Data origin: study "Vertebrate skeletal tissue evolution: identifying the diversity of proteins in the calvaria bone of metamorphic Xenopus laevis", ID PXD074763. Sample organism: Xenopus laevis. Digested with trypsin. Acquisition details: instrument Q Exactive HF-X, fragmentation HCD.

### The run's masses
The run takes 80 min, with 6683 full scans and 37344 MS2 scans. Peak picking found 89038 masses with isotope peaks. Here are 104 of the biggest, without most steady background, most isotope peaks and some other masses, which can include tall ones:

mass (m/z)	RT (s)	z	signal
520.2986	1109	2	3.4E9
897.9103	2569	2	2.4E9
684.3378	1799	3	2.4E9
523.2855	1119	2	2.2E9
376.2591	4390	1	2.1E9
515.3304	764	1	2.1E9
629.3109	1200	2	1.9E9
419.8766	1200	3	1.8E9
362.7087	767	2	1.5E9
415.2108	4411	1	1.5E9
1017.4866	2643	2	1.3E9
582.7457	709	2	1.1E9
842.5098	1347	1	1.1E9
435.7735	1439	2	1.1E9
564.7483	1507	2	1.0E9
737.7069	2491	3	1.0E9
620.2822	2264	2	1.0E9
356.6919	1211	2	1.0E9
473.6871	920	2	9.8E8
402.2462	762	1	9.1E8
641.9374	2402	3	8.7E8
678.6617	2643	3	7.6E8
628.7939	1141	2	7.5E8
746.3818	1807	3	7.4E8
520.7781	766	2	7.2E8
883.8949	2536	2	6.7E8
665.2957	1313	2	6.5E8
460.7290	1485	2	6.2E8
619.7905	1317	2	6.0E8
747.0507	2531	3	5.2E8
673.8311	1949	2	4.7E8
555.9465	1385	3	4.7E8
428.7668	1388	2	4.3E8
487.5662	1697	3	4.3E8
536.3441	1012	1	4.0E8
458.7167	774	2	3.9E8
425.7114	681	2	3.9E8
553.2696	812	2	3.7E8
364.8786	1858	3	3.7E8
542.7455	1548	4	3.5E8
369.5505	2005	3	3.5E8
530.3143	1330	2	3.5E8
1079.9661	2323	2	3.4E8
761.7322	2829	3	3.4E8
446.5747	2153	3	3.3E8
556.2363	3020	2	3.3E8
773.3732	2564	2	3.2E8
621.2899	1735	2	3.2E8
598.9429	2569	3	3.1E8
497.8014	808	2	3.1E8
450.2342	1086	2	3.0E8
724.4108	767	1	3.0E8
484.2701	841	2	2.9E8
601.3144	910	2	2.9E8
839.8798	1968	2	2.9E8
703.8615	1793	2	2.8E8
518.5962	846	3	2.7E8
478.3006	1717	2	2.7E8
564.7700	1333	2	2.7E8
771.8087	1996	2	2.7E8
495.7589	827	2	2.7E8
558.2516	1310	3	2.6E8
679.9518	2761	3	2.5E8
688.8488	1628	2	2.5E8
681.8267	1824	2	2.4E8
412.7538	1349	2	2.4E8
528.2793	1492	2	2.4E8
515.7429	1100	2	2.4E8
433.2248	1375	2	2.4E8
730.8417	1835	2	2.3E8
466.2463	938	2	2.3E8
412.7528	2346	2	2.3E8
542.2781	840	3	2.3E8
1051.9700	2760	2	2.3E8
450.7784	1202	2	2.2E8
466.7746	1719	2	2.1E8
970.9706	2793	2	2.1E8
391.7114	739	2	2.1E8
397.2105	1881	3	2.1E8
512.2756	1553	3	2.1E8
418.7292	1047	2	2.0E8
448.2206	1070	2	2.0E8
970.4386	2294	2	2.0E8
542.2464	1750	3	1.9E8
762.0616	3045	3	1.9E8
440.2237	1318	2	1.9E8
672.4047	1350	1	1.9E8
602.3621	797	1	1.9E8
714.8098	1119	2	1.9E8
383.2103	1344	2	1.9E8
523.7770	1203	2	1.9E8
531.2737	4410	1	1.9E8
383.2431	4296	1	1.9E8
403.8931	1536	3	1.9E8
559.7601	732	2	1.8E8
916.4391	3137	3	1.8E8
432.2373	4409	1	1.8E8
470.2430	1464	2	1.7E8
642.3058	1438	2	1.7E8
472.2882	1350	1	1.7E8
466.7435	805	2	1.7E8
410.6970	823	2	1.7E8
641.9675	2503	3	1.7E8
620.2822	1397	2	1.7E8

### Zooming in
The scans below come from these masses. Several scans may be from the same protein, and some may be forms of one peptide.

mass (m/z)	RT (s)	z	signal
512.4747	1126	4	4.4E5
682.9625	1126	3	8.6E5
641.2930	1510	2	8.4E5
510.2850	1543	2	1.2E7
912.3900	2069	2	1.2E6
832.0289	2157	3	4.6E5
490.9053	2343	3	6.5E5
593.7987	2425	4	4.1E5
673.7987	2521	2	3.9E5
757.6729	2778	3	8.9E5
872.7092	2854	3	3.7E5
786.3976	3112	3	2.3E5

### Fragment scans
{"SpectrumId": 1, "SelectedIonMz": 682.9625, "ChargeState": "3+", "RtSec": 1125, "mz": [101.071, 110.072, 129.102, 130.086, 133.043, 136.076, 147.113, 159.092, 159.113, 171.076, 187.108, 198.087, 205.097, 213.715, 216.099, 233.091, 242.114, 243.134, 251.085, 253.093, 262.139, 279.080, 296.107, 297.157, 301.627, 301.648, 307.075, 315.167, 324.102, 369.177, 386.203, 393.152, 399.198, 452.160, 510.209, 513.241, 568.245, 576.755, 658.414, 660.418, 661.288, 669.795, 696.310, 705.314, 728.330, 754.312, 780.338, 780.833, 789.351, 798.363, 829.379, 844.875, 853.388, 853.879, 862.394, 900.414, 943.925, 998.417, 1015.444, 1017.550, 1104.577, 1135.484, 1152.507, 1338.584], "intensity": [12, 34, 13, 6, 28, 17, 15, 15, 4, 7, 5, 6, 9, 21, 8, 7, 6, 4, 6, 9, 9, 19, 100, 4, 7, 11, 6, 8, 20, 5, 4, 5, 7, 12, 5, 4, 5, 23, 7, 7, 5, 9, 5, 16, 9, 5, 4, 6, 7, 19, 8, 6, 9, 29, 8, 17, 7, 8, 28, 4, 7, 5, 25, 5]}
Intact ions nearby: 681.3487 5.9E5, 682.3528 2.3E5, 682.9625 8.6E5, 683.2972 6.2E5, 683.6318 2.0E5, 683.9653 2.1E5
Assignment: C(cam)YQSVAWHDATTNNHDK
Reliability: 0.99
Lower-ranked matches: none
Peak identities: a2+ at 296.11; imm H at 110.07; y15-NH3++ at 853.88; a1+ at 133.04; y9+ at 1015.44; y10+ at 1152.51; y10++ at 576.76; b2+ at 324.10; y14++ at 798.36; imm Y at 136.08; y8+ at 900.41; y12++ at 705.31; y1+ at 147.11; imm W at 159.09; y1-H2O+ at 129.10; imm Q at 101.07; b3+ at 452.16; y2+ at 262.14; y11++ at 669.80; int HD at 253.09; y6+ at 728.33; y15-H2O++ at 853.39; int QS at 216.10; int QSV at 315.17; y7+ at 829.38; y15++ at 862.39; y9-NH3+ at 998.42; y16++ at 943.93; y3+ at 399.20; y14-H2O++ at 789.35; int QS-H2O at 198.09; y1-NH3+ at 130.09; int SV at 187.11; y11-NH3++ at 661.29; y10-NH3+ at 1135.48; y12-H2O++ at 696.31; y11+ at 1338.58; int AWHD at 510.21; y10-NH3++ at 568.25; int SV-CO at 159.11; int QSVA at 386.20; int QSV-H2O at 297.16; y4+ at 513.24

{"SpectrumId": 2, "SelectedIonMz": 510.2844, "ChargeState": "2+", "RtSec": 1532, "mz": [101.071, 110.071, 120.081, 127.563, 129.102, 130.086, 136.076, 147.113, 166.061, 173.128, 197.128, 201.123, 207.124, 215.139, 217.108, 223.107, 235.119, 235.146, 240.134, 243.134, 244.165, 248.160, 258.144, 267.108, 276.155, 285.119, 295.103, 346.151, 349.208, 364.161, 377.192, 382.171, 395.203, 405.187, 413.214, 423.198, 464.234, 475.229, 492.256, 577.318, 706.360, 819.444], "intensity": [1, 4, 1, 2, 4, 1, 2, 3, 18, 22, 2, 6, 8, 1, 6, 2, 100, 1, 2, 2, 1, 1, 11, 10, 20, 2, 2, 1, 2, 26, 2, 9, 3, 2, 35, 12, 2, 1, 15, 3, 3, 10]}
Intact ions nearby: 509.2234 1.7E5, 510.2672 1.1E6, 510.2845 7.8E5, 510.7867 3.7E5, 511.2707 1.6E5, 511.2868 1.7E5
Assignment: TVLELDTTK
Reliability: 0.90
Lower-ranked matches: none
Peak identities: a2+ at 173.13; y7+ at 819.44; b2+ at 201.12; y1-H2O+ at 129.10; y6+ at 706.36; y5+ at 577.32; y1+ at 147.11; y3+ at 349.21; y4+ at 464.23; y1-NH3+ at 130.09; y2+ at 248.16

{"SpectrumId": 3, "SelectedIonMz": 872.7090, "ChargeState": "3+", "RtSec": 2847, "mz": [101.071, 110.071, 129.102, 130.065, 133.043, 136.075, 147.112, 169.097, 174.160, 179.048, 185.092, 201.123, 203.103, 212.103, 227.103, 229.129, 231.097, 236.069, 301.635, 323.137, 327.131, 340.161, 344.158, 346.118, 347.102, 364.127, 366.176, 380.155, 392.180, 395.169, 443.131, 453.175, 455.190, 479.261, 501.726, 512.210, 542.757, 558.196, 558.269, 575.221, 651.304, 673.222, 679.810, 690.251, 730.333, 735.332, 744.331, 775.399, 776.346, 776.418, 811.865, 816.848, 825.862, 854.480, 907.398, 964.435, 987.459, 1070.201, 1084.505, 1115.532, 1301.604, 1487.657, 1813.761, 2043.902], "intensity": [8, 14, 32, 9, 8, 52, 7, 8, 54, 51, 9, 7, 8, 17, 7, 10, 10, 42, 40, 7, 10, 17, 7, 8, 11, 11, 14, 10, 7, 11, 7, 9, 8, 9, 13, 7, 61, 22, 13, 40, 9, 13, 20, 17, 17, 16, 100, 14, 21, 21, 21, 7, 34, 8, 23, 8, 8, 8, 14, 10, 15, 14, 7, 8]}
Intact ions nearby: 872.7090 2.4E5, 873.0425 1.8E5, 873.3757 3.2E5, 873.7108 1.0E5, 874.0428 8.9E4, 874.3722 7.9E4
Assignment: DLHLC(cam)HPELADGEYYIDPNQGC(cam)
Reliability: 0.99
Lower-ranked matches: none
Peak identities: b13++ at 744.33; imm Y at 136.08; y1+ at 179.05; y2+ at 236.07; y5+ at 575.22; b14++ at 825.86; b15++ at 907.40; y5-NH3+ at 558.20; b6+ at 776.35; b12++ at 679.81; int PN at 212.10; int PNQ at 340.16; y6+ at 690.25; b13-H2O++ at 735.33; b11+ at 1301.60; b3+ at 366.18; imm H at 110.07; b13+ at 1487.66; b9++ at 558.27; y6-NH3+ at 673.22; b8++ at 501.73; y3-NH3+ at 347.10; y3+ at 364.13; b9+ at 1115.53; int YY at 327.13; b4+ at 479.26; b11++ at 651.30; imm C(cam) at 133.04; int DPNQ at 455.19; y3-H2O+ at 346.12; imm Q at 101.07; int YID at 392.18; b14-H2O++ at 816.85; a2+ at 201.12; int PE at 227.10

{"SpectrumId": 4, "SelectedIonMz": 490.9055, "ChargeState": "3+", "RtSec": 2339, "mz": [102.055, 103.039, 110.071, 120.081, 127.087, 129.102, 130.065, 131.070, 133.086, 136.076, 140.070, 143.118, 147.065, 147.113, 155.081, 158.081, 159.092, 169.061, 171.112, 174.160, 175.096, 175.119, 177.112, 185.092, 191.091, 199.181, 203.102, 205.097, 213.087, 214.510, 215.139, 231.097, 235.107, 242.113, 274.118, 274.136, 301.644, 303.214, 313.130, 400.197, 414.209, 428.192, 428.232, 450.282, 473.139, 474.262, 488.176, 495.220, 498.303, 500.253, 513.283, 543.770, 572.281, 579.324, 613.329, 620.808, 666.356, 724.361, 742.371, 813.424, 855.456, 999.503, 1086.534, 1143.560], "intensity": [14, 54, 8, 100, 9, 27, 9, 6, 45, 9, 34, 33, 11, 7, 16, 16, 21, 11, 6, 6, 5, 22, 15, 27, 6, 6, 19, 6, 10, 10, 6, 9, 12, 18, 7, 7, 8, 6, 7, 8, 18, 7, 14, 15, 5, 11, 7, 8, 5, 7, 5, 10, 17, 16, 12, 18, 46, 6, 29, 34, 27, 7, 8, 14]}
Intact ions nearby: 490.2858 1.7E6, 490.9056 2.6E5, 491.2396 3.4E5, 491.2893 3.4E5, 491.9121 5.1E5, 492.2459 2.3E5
Assignment: ETPGSWFSEFKR
Reliability: 0.99
Lower-ranked matches: none
Peak identities: imm F at 120.08; y5+ at 666.36; y6+ at 813.42; y1+ at 175.12; imm W at 159.09; a2+ at 203.10; y10++ at 620.81; int PGS at 242.11; y10+++ at 414.21; y9++ at 572.28; y4+ at 579.32; y3+ at 450.28; a1+ at 102.06; y9+ at 1143.56; b2-H2O+ at 213.09; y8++ at 543.77; b2+ at 231.10; y8+ at 1086.53; int PGSW at 428.19; y7+ at 999.50; y7++ at 500.25; y2+ at 303.21

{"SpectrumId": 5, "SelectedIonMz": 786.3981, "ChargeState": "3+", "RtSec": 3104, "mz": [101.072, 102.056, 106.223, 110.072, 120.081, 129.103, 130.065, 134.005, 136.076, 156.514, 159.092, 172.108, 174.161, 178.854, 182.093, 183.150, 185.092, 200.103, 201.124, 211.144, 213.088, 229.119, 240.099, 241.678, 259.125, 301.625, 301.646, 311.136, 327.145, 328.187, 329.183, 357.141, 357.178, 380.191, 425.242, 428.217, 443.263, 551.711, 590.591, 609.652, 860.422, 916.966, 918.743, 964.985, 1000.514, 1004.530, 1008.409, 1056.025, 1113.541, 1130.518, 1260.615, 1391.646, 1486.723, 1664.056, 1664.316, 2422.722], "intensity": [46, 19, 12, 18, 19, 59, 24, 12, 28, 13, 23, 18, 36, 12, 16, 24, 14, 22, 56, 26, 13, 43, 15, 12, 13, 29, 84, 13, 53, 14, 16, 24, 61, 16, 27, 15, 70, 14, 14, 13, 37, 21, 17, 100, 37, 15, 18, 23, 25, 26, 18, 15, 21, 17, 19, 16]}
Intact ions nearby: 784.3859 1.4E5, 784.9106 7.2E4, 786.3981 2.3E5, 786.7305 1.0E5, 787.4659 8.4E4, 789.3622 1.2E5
Assignment: VEQAPIVDIMFHDFRDPAQK as its M+1 isotope
Reliability: 0.90
Lower-ranked matches: none
Peak identities: y16++ at 964.99; y4+ at 443.26; b3+ at 357.18; y1-H2O+ at 129.10; a2+ at 201.12; imm Q at 101.07; b2+ at 229.12; y17++ at 1000.51; int PIVD at 425.24; y9+ at 1113.54; y18-NH3++ at 1056.03; y12-H2O+ at 1486.72; imm E at 102.06; imm F at 120.08; y10+ at 1260.62; imm H at 110.07; a3+ at 329.18; b4+ at 428.22; y11+ at 1391.65; int IVD at 328.19

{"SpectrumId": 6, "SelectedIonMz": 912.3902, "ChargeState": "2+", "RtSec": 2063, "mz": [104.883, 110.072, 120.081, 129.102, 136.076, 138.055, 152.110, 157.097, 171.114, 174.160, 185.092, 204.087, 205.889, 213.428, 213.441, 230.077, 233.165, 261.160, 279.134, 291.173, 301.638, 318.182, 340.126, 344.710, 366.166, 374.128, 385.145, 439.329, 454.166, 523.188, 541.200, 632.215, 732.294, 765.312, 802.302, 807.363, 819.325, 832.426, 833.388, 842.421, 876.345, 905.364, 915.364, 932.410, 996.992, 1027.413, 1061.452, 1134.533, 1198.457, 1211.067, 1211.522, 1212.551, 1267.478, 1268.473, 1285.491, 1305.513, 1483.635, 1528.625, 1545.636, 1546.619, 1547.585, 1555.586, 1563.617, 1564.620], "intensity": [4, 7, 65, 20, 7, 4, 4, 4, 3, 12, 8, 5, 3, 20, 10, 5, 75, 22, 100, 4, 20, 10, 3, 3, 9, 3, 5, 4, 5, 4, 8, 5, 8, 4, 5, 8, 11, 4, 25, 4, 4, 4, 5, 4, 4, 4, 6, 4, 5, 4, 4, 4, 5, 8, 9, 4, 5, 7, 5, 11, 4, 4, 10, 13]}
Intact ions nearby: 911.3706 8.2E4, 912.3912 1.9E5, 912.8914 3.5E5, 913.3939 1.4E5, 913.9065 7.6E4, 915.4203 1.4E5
Assignment: FLGSNDEEISHDNSPY
Reliability: 0.99
Lower-ranked matches: none
Peak identities: y2+ at 279.13; a2+ at 233.17; imm F at 120.08; b2+ at 261.16; y14+ iso1 at 1564.62; y7+ at 819.33; y14+ at 1563.62; b3+ at 318.18; y3+ at 366.17; y6+ at 732.29; int SP at 185.09; imm Y at 136.08; b14-NH3+ at 1528.63; imm H at 110.07; y9+ at 1061.45; b14+ at 1545.64; int SHDN at 454.17; int ND at 230.08; y7-NH3+ at 802.30; int SP-CO at 157.10; y8+ at 932.41; b11-H2O+ at 1211.52; y11+ at 1305.51; int GSND at 374.13; int SHD at 340.13; int LG at 171.11

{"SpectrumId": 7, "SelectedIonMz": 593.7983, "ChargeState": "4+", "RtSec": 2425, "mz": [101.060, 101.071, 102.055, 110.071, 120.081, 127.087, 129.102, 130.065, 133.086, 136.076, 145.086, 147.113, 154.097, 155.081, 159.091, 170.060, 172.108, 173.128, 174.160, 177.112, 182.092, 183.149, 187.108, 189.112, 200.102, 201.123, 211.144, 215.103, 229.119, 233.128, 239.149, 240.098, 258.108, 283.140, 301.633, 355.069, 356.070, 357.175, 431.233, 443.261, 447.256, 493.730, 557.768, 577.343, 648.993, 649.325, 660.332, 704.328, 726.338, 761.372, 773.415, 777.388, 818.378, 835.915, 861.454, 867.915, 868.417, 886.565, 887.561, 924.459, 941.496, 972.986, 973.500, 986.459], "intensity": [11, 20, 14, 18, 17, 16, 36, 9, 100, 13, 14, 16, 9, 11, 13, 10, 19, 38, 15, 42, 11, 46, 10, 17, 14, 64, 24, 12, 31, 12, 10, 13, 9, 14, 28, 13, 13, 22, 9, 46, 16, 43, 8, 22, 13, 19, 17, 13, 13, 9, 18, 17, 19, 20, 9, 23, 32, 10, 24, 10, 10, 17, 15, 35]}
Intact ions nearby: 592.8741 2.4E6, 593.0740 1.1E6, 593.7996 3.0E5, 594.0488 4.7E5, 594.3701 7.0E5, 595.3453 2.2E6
Assignment: VEQAPIVDIM(ox)FHDFRDPAQK
Reliability: 0.99
Lower-ranked matches: none
Peak identities: a2+ at 201.12; y4+ at 443.26; y1-H2O+ at 129.10; y14++ iso1 at 868.42; b2+ at 229.12; y14++ at 867.92; b3+ at 357.18; y14-CH4SO++ at 835.92; imm Q at 101.07; y13++ at 818.38; y16+++ iso1 at 649.33; imm H at 110.07; y16++ at 972.99; imm F at 120.08; y1+ at 147.11; imm E at 102.06; y11++ at 704.33; y16+++ at 648.99; y15++ at 924.46; y7++ at 431.23; y7+ at 861.45

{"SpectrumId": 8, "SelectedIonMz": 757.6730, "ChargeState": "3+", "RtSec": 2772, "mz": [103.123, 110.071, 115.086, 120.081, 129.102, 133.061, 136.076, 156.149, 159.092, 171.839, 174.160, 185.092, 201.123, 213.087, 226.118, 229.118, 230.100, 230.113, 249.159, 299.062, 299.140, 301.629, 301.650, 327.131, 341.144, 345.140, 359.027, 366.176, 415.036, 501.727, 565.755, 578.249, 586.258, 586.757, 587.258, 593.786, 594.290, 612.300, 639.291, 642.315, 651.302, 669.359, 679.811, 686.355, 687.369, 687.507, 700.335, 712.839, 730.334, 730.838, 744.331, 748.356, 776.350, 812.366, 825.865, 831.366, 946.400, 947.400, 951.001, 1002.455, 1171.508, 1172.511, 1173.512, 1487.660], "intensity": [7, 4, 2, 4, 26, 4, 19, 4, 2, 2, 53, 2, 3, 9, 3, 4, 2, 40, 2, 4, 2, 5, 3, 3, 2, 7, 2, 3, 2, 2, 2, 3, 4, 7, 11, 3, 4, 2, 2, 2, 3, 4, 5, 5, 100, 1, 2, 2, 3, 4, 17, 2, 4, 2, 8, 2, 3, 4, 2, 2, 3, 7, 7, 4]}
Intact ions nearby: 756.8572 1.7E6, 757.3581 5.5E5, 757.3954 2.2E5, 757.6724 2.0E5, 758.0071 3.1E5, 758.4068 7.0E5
Compared with scan 3, the neutral mass is about 345.11 Da lighter. The peaks in common include that scan's b3+, b6+, b8++, b11++, b12++, b13+, b13++ and b14++. Moved by the same mass: that scan's y5+ to 230.11 (y2+ here), y6+ to 345.14 (y3+ here).
Assignment: DLHLC(cam)HPELADGEYYIDPN
Reliability: 0.99
Lower-ranked matches: none
Peak identities: y2+ at 230.11; imm Y at 136.08; b13++ at 744.33; y2-NH3+ at 213.09; b14++ at 825.87; y3+ at 345.14; b12++ at 679.81; b10++ iso1 at 594.29; b6+ at 776.35; b13+ at 1487.66; b2+ at 229.12; imm H at 110.07; y1+ at 133.06; b10++ at 593.79; b3+ at 366.18; a2+ at 201.12; y3-H2O+ at 327.13; b11++ at 651.30; b8++ at 501.73; a6+ at 748.36; b5+ at 639.29

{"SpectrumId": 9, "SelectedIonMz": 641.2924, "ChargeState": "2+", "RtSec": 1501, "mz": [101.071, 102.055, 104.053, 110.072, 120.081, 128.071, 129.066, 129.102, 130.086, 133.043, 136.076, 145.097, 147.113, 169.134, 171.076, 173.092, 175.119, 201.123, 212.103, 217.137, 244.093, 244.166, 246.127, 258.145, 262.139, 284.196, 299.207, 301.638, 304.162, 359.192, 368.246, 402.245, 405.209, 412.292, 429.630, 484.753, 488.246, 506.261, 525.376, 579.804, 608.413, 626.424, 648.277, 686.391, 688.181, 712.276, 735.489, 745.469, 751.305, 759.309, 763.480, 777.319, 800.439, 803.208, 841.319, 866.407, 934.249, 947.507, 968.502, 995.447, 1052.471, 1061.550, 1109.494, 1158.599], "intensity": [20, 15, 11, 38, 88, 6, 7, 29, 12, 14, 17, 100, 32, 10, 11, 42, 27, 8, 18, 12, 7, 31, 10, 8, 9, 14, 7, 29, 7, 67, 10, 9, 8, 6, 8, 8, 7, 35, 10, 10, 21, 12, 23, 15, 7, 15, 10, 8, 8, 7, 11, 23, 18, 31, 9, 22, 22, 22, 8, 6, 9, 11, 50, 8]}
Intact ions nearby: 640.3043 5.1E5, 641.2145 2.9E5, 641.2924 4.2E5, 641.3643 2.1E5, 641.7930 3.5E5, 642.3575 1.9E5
Assignment: TAGGESC(cam)IFPDK
Reliability: 0.99
Lower-ranked matches: none
Peak identities: a2+ at 145.10; imm F at 120.08; y3+ at 359.19; y10+ at 1109.49; b2+ at 173.09; y4+ at 506.26; y1+ at 147.11; y1-H2O+ at 129.10; y7+ at 866.41; int AG-CO at 101.07; b3-H2O+ at 212.10; imm E at 102.06; imm C(cam) at 133.04; y1-NH3+ at 130.09; y2+ at 262.14; y9+ at 1052.47; int AG at 129.07; y4-H2O+ at 488.25; int GGE at 244.09; y8+ at 995.45

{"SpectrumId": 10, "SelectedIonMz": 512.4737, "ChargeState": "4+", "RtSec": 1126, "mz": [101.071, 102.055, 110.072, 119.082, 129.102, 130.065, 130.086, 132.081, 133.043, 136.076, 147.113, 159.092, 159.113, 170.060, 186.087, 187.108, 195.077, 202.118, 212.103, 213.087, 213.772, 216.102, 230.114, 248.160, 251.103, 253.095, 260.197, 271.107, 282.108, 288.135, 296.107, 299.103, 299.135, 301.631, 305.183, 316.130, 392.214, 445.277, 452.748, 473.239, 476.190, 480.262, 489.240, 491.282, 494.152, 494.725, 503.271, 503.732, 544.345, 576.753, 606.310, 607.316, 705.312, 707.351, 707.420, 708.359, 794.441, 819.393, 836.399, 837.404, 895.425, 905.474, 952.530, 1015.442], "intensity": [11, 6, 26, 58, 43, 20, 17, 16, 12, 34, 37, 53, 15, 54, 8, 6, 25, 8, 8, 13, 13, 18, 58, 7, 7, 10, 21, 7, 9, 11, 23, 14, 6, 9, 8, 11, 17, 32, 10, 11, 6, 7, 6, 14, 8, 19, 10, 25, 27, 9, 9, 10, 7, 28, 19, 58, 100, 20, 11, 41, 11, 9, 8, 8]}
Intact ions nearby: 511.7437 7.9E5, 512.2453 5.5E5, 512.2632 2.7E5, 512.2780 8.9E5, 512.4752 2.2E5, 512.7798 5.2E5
The same neutral mass as scan 1, at another charge and at about the same time. Recurring here: scan 1's y1+, y9+, y10++ and y12++.
Assignment: C(cam)YQSVAWHDATTNNHDK
Reliability: 0.80
Lower-ranked matches: none
Peak identities: imm W at 159.09; y1-H2O+ at 129.10; y1+ at 147.11; imm Y at 136.08; imm H at 110.07; a2+ at 296.11; y1-NH3+ at 130.09; a1+ at 133.04; imm Q at 101.07; y10++ at 576.75; y9+ at 1015.44; y12++ at 705.31

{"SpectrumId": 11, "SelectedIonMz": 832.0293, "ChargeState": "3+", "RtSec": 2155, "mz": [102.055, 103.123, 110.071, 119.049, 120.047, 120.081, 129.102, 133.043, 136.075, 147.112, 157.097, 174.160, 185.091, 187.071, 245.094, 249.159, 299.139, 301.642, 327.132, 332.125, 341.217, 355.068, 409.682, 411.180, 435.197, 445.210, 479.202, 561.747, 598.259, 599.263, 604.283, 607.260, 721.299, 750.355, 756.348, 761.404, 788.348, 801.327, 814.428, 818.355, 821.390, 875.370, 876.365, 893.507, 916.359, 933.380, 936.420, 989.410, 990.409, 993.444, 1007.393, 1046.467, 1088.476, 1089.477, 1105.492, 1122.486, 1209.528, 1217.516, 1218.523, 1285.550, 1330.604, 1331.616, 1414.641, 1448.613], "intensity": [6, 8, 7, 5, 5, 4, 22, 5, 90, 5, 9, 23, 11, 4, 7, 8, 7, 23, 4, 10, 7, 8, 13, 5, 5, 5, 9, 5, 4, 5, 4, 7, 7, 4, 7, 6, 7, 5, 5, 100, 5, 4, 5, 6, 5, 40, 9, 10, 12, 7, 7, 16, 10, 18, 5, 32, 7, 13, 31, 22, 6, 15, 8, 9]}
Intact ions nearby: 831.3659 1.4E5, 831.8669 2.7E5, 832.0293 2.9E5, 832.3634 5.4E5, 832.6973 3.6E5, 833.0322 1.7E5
Assignment: LC(cam)HPELADGEYYIDPNQGC(cam)SR
Reliability: 0.99
Lower-ranked matches: none
Peak identities: y7+ at 818.36; imm Y at 136.08; y8+ at 933.38; b10+ at 1122.49; b11+ at 1285.55; y9+ at 1046.47; y7++ at 409.68; y4+ at 479.20; b8+ at 936.42; b12+ at 1448.61; int YY-CO at 299.14; b9+ at 993.44; y6+ at 721.30; y10+ at 1209.53; imm H at 110.07; y5+ at 607.26; imm E at 102.06; b10++ at 561.75; b7+ at 821.39; imm C(cam) at 133.04; y8-NH3+ at 916.36; y7-NH3+ at 801.33; b3+ at 411.18; int AD at 187.07; int YY at 327.13; b6+ at 750.36

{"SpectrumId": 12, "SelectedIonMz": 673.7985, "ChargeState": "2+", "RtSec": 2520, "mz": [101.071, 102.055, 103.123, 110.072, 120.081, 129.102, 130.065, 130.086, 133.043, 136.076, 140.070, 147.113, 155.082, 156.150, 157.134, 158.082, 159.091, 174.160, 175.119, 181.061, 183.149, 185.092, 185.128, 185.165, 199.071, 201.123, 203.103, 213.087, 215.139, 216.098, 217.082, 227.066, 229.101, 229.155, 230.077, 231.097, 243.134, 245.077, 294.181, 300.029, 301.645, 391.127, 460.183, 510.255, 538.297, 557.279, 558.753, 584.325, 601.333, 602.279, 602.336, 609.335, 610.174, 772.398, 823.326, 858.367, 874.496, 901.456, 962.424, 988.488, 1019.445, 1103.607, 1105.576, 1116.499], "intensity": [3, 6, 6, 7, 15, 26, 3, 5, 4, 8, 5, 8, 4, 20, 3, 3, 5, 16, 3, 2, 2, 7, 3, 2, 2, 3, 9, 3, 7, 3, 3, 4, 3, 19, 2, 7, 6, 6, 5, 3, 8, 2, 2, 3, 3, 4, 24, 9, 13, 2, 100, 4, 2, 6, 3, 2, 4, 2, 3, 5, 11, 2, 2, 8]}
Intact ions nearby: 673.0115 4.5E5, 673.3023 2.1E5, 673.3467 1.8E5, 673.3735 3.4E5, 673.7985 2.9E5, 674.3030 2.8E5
Compared with scan 4, the neutral mass is about 124.11 Da lighter. Recurring here: scan 4's b2+. Moved by the same mass, divided by the ion's charge: scan 4's y8+ to 962.42 (y7+ here), y9+ to 1019.45 (y8+ here), y10++ to 558.75 (y9++ here).
Assignment: ETPGSW(diox)FSEFK
Reliability: 0.85
Lower-ranked matches: none
Peak identities: y1-H2O+ at 129.10; y9++ at 558.75; imm F at 120.08; y8+ at 1019.45; a2+ at 203.10; y9+ at 1116.50; y1+ at 147.11; b2+ at 231.10; a1+ at 102.06; y2+ at 294.18; imm W at 159.09; y1-NH3+ at 130.09; b2-H2O+ at 213.09; y4+ at 510.26; y7+ at 962.42; int PGSW(diox) at 460.18; y6-NH3+ at 858.37

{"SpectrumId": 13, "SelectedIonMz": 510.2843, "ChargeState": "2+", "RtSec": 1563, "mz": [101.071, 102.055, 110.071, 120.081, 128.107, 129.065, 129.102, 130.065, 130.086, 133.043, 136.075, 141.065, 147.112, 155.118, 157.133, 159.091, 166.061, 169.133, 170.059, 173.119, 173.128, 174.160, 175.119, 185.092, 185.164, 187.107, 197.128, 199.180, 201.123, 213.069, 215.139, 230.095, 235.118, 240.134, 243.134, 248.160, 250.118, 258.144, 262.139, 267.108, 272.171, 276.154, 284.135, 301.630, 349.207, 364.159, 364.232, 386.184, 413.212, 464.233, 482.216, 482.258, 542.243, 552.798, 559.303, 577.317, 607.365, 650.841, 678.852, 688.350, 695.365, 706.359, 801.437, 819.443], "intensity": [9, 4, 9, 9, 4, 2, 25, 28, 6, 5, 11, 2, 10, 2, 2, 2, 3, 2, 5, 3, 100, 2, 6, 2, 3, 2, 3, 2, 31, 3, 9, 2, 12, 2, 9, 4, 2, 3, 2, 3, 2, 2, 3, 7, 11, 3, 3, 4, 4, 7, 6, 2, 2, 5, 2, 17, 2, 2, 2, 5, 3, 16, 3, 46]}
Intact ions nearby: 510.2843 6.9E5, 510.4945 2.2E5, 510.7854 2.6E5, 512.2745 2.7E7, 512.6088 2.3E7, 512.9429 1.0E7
The same precursor as scan 2. The peaks in common include scan 2's b2+, y1+, y2+, y3+, y4+, y5+, y6+ and y7+.
Assignment: TVLELDTTK
Reliability: 0.99
Lower-ranked matches: none
Peak identities: a2+ at 173.13; y7+ at 819.44; b2+ at 201.12; y1-H2O+ at 129.10; y5+ at 577.32; y6+ at 706.36; y3+ at 349.21; y1+ at 147.11; int LE at 243.13; int LE-CO at 215.14; y4+ at 464.23; y1-NH3+ at 130.09; y6-H2O+ at 688.35; y2+ at 248.16; imm E at 102.06; y7-H2O+ at 801.44; y5-H2O+ at 559.30

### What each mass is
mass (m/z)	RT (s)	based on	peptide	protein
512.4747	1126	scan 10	C(cam)YQSVAWHDATTNNHDK (uncertain)	col5a1.L, if the peptide is right
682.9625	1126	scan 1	C(cam)YQSVAWHDATTNNHDK	col5a1.L
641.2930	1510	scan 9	TAGGESC(cam)IFPDK	col5a1.L
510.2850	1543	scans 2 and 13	TVLELDTTK	col5a1.L
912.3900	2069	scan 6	FLGSNDEEISHDNSPY	col5a1.L
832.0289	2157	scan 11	LC(cam)HPELADGEYYIDPNQGC(cam)SR	col5a1.L
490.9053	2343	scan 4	ETPGSWFSEFKR	col5a1.L
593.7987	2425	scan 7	VEQAPIVDIM(ox)FHDFRDPAQK	col5a1.L
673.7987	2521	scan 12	ETPGSW(diox)FSEFK	col5a1.L
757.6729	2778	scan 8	DLHLC(cam)HPELADGEYYIDPN	col5a1.L
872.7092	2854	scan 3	DLHLC(cam)HPELADGEYYIDPNQGC(cam)	col5a1.L
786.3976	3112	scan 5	VEQAPIVDIMFHDFRDPAQK as its M+1 isotope	col5a1.L

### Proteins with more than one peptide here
- Scans 1, 2, 3, 4, 5, 6, 7, 8, 9, 11, 12 and 13: 10 peptides of Collagen alpha-1(V) chain isoform X1 (col5a1.L, A0A8J0THQ1). These scans cover residues 1662-1685, 1695-1706, 1719-1730, 1767-1783, 1787-1802 and 1819-1847 of its 1859 residues. Scan 10 may belong here too.